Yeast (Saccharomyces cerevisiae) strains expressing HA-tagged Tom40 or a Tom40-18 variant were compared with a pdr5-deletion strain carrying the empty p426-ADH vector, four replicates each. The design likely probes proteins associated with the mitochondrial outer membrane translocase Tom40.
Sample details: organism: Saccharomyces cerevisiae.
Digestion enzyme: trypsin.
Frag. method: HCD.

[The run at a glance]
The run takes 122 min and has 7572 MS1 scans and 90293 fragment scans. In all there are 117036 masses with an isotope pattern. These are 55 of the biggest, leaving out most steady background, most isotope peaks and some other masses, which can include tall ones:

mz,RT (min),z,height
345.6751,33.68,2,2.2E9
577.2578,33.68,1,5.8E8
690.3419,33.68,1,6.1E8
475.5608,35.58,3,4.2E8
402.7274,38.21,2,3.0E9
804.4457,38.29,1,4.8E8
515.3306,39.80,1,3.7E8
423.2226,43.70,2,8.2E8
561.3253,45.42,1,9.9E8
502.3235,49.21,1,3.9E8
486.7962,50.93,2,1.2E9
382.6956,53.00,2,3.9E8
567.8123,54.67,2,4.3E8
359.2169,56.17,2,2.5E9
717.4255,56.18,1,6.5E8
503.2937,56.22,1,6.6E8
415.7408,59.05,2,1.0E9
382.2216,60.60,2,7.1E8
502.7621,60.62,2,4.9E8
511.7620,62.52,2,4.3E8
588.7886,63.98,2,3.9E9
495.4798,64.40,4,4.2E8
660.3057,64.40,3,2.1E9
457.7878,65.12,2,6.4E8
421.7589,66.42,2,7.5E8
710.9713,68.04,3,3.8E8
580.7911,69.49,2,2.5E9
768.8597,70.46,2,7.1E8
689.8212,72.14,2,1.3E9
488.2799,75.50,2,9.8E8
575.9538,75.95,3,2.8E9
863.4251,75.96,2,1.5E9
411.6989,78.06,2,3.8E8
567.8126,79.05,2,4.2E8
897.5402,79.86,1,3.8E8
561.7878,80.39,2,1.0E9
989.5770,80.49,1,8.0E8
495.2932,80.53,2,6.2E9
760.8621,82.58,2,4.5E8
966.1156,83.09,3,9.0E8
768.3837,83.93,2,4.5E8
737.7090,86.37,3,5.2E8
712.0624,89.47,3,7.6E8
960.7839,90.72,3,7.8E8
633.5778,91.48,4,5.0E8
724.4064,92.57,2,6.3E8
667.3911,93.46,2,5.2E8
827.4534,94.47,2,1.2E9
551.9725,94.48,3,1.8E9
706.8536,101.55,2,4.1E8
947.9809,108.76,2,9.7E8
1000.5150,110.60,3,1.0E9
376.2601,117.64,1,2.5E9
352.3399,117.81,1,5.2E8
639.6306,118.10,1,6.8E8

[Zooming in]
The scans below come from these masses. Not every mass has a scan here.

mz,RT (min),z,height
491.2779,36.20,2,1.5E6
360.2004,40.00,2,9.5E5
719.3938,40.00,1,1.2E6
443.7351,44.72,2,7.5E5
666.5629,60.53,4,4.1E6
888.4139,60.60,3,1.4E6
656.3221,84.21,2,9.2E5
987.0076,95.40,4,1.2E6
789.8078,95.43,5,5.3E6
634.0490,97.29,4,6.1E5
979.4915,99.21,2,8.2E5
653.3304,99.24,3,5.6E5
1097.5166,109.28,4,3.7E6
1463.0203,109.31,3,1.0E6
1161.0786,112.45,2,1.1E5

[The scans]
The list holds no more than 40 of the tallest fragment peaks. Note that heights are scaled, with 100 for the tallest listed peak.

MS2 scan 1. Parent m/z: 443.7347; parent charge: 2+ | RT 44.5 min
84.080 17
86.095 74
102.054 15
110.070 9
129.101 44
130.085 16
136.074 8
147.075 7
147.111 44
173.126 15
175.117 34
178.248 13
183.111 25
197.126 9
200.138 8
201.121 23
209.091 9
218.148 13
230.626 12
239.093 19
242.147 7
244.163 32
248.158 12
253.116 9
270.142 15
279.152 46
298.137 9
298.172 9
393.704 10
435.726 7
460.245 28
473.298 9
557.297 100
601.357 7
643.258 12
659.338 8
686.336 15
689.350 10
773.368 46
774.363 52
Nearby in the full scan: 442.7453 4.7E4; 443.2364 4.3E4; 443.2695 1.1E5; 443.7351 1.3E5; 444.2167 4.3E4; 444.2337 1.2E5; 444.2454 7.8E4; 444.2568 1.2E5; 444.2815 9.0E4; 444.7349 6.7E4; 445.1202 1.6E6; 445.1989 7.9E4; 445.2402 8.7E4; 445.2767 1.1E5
Peptide call: ISEPPTSR 0.99
Peak assignments: 175.117 = y1, 460.245 = y4, 230.626 = y4++, 557.297 = y5, 279.152 = y5++, 686.336 = y6, 773.368 = y7, 201.121 = b2, 183.111 = b2-H2O, 173.126 = a2, 86.095 = imm L/I, 102.054 = imm E

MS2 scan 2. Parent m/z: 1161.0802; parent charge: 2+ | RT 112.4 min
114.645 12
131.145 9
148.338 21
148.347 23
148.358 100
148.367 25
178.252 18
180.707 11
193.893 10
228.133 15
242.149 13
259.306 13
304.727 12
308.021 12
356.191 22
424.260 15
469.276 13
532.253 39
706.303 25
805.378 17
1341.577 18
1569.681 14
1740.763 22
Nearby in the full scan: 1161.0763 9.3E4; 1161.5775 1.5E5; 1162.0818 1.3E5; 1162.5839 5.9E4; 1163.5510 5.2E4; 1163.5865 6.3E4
Peptide call: AGINILGLVENMSGFVC[+71.0371]PNC[+71.0371]K 0.90
Peak assignments: 532.253 = y4, 706.303 = y5, 805.378 = y6, 1341.577 = y11, 1569.681 = y13, 242.149 = b3, 356.191 = b4, 469.276 = b5

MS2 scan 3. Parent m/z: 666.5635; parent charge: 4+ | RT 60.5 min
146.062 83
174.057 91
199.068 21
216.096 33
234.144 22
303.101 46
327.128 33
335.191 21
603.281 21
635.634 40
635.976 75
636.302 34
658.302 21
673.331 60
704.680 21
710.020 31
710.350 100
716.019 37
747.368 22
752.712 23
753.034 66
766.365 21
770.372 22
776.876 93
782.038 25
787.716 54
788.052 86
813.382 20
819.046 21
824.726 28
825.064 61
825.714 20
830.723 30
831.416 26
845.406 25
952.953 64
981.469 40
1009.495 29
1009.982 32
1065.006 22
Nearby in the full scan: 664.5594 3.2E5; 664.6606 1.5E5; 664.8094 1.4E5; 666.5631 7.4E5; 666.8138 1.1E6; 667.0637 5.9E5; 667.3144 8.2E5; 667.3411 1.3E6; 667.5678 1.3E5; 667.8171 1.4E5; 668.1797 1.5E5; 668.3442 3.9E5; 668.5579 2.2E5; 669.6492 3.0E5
Peptide call: [+42.0106]-MESQQLSQHPHISHGSAC[+71.0371]ASVTSK 0.90
Peak assignments: 234.144 = y2, 335.191 = y3, 766.365 = y7, 981.469 = y10, 603.281 = y12++, 776.876 = y15++, 845.406 = y16++, 952.953 = y18++, 635.634 = y18+++, 1009.495 = y19++, 673.331 = y19+++, 716.019 = y20+++, 787.716 = y22+++, 830.723 = y23+++, 174.057 = b1, 303.101 = b2, 1065.006 = y20-NH3++, 146.062 = a1, 216.096 = int(SQ), 788.052 = y22+++ iso1

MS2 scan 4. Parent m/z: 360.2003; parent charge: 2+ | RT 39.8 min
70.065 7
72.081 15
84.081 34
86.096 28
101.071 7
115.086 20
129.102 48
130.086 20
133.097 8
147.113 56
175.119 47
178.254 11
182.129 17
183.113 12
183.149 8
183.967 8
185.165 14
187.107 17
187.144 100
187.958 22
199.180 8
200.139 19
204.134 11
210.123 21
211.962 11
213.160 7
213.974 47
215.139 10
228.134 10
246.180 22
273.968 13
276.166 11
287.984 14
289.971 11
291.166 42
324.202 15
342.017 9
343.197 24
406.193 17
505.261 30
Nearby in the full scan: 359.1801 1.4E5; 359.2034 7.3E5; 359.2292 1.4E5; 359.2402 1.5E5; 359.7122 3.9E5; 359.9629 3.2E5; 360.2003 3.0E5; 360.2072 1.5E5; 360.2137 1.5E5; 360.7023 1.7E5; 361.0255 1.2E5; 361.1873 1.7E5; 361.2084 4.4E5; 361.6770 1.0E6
Peptide call: TIVDSGK 0.99
Peak assignments: 147.113 = y1, 204.134 = y2, 291.166 = y3, 406.193 = y4, 505.261 = y5, 215.139 = b2, 129.102 = y1-H2O, 130.086 = y1-NH3, 187.107 = y2-NH3, 187.144 = a2, 185.165 = int(IV-CO), 213.160 = int(IV), 72.081 = imm V, 84.081 = imm K-NH3, 86.096 = imm L/I

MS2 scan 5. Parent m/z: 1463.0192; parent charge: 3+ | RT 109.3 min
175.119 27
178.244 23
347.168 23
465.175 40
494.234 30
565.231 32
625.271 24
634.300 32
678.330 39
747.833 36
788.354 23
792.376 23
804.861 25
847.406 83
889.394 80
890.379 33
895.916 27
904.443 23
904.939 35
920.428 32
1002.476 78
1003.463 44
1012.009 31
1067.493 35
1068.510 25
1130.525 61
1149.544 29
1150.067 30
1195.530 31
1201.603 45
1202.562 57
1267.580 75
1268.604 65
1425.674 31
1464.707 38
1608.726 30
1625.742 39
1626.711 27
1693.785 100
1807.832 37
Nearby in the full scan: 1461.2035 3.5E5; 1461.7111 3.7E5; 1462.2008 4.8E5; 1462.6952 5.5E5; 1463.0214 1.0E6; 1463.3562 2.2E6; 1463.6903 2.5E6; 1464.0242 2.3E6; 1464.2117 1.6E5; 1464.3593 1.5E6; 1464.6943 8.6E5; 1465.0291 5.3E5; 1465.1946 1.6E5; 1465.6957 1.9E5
Peptide call: DPQSHLNQFQDTTIYWDYLTLNPESIHQITYMFGDR 0.99
Peak assignments: 175.119 = y1, 347.168 = y3, 494.234 = y4, 625.271 = y5, 788.354 = y6, 889.394 = y7, 1002.476 = y8, 1130.525 = y9, 1267.580 = y10, 634.300 = y10++, 1693.785 = y14, 847.406 = y14++, 1807.832 = y15, 904.443 = y15++, 1149.544 = y19++, 565.231 = b5, 678.330 = b6, 792.376 = b7, 920.428 = b8, 1067.493 = b9, 1195.530 = b10, 1625.742 = b14, 895.916 = y15-NH3++, 747.833 = b13-H2O++, 1608.726 = b14-NH3, 804.861 = b14-NH3++, 465.175 = int(YWD), 904.939 = y15++ iso1

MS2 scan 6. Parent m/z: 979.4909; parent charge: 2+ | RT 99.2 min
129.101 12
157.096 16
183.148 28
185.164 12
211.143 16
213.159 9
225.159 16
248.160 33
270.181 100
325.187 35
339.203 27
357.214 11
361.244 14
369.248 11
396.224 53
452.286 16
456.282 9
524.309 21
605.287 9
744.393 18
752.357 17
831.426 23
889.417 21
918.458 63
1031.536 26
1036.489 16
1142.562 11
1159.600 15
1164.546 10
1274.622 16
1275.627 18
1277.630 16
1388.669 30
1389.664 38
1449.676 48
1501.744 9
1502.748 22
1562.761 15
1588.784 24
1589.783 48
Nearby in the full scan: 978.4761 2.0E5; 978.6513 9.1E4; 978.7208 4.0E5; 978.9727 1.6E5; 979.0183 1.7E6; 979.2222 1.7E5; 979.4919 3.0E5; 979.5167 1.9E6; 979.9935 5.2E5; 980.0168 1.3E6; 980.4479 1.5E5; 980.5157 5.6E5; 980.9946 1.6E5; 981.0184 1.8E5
Peptide call: PINAIGDLQFHFQDNTK 0.99
Peak assignments: 248.160 = y2, 605.287 = y5, 752.357 = y6, 889.417 = y7, 1036.489 = y8, 1164.546 = y9, 1277.630 = y10, 1449.676 = y12, 1562.761 = y13, 211.143 = b2, 325.187 = b3, 396.224 = b4, 129.101 = y1-H2O, 183.148 = a2

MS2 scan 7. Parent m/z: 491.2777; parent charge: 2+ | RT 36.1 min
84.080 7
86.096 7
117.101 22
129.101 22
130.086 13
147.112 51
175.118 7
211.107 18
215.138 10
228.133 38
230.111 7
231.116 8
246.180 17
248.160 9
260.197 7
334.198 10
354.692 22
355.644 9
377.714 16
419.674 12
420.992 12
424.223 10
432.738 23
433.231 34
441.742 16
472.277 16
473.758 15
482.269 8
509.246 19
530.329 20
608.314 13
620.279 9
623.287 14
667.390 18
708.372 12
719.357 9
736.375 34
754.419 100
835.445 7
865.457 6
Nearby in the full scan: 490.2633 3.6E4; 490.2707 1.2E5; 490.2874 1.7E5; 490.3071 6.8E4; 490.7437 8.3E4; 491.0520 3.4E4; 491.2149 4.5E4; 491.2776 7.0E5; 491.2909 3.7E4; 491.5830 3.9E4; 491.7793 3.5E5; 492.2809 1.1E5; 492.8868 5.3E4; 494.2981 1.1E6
Peptide call: VQSHGNIVK 0.99
Peak assignments: 147.112 = y1, 246.180 = y2, 530.329 = y5, 667.390 = y6, 334.198 = y6++, 754.419 = y7, 377.714 = y7++, 441.742 = y8++, 228.133 = b2, 509.246 = b5, 623.287 = b6, 736.375 = b7, 835.445 = b8, 129.101 = y1-H2O, 130.086 = y1-NH3, 865.457 = y8-NH3, 432.738 = y8-H2O++, 433.231 = y8-NH3++, 211.107 = b2-NH3, 708.372 = a7, 482.269 = precursor-H2O++, 84.080 = imm K-NH3, 86.096 = imm L/I

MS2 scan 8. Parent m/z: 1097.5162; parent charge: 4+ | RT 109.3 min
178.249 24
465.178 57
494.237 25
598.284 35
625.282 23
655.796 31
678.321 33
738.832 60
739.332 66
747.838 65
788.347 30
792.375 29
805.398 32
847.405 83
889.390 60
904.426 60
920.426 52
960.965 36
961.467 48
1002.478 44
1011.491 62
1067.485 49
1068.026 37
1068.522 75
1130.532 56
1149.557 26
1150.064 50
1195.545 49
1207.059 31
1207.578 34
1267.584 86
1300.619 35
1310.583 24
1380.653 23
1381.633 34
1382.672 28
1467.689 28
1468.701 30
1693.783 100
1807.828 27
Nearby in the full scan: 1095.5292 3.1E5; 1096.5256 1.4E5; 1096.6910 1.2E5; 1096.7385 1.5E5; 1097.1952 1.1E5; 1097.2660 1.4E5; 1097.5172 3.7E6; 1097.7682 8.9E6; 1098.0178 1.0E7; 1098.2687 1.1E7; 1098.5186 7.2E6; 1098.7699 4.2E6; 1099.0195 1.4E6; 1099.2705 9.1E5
Same neutral mass as scan 5, at another charge and at about the same time. The peaks in common include scan 5's y8, y9, y10, y14, y14++, y15, y15++ and y19++.
Peptide call: DPQSHLNQFQDTTIYWDYLTLNPESIHQITYMFGDR 0.99
Peak assignments: 494.237 = y4, 625.282 = y5, 788.347 = y6, 889.390 = y7, 1002.478 = y8, 1130.532 = y9, 1267.584 = y10, 1380.653 = y11, 1467.689 = y12, 1693.783 = y14, 847.405 = y14++, 1807.828 = y15, 904.426 = y15++, 960.965 = y16++, 1011.491 = y17++, 1068.026 = y18++, 1149.557 = y19++, 1207.059 = y20++, 1381.633 = y22++, 678.321 = b6, 792.375 = b7, 920.426 = b8, 1067.485 = b9, 1195.545 = b10, 598.284 = b10++, 1310.583 = b11, 655.796 = b11++, 747.838 = b13-H2O++, 465.178 = int(YWD), 961.467 = y16++ iso1, 1068.522 = y18++ iso1, 1150.064 = y19++ iso1, 1468.701 = y12 iso1

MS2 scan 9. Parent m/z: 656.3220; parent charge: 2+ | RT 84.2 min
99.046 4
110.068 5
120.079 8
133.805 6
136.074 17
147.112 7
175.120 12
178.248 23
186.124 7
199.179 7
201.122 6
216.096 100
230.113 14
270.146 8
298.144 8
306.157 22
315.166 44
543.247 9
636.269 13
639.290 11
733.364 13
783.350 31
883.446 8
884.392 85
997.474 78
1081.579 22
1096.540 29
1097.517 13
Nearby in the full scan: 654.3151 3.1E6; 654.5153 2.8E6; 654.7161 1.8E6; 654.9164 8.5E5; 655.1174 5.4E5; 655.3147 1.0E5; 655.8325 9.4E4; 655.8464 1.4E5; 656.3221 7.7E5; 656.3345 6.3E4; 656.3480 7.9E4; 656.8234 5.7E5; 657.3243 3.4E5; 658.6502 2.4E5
Peptide call: TNVLTFNTDMR 0.99
Peak assignments: 175.120 = y1, 306.157 = y2, 636.269 = y5, 783.350 = y6, 884.392 = y7, 997.474 = y8, 1096.540 = y9, 216.096 = b2, 315.166 = b3, 298.144 = b3-NH3, 120.079 = imm F

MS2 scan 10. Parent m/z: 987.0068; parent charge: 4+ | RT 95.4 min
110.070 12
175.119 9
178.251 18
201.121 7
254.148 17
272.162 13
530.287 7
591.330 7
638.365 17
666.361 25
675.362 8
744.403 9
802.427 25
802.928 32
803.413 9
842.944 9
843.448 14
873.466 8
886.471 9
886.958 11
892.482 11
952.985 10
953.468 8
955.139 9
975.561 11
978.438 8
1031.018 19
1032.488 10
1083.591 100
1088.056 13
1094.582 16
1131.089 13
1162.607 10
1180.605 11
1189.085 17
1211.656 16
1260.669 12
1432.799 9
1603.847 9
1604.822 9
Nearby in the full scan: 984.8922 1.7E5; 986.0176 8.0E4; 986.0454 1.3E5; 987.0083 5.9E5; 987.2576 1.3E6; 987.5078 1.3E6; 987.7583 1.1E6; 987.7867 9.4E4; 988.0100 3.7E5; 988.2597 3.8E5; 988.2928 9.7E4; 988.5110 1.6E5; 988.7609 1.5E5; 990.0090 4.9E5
Peptide call: LSALSGHPVIWVATHDSIGVGEDGPTHQPIETLAHFR 0.90
Peak assignments: 175.119 = y1, 530.287 = y4, 744.403 = y6, 873.466 = y7, 1083.591 = y9, 1211.656 = y10, 1603.847 = y14, 802.427 = y14++, 1031.018 = y19++, 1131.089 = y21++, 201.121 = b2, 272.162 = b3, 666.361 = b7, 975.561 = b10, 1432.799 = b14, 842.944 = b16++, 886.471 = b17++, 254.148 = b3-H2O, 1162.607 = b23-H2O++, 638.365 = a7, 110.070 = imm H, 802.928 = y14++ iso1, 843.448 = b16++ iso1

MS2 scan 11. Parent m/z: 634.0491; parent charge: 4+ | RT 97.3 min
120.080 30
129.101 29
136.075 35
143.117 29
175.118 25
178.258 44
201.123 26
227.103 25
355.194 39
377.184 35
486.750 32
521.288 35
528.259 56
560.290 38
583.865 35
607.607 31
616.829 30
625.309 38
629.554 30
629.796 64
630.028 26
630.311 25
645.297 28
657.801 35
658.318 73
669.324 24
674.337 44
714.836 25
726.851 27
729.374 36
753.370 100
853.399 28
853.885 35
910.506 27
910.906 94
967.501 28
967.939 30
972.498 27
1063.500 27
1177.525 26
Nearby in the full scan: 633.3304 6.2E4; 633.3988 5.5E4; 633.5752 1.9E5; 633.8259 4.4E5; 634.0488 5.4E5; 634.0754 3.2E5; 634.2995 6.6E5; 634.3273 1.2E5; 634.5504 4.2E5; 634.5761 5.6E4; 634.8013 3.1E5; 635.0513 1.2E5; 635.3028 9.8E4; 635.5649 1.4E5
Peptide call: QTGLEALDYDIHNYFPQHSER 0.90
Peak assignments: 175.118 = y1, 528.259 = y4, 753.370 = y6, 377.184 = y6++, 1063.500 = y8, 1177.525 = y9, 657.801 = y10++, 853.399 = y13++, 910.906 = y14++, 607.607 = y14+++, 645.297 = y15+++, 726.851 = b13-H2O++, 629.554 = precursor-H2O++++, 629.796 = precursor-NH3++++, 120.080 = imm F, 136.075 = imm Y

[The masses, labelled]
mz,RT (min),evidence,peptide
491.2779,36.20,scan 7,VQSHGNIVK
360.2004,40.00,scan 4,TIVDSGK
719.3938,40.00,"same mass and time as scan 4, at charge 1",TIVDSGK
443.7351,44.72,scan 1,ISEPPTSR
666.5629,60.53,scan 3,[+42.0106]-MESQQLSQHPHISHGSAC[+71.0371]ASVTSK
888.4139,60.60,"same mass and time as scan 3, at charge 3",[+42.0106]-MESQQLSQHPHISHGSAC[+71.0371]ASVTSK
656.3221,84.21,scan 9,TNVLTFNTDMR
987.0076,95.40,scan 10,LSALSGHPVIWVATHDSIGVGEDGPTHQPIETLAHFR
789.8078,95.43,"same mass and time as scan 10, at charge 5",LSALSGHPVIWVATHDSIGVGEDGPTHQPIETLAHFR
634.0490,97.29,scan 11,QTGLEALDYDIHNYFPQHSER
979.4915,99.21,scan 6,PINAIGDLQFHFQDNTK
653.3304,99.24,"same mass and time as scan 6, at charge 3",PINAIGDLQFHFQDNTK
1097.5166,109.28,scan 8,DPQSHLNQFQDTTIYWDYLTLNPESIHQITYMFGDR
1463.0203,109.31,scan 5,DPQSHLNQFQDTTIYWDYLTLNPESIHQITYMFGDR
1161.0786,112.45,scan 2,AGINILGLVENMSGFVC[+71.0371]PNC[+71.0371]K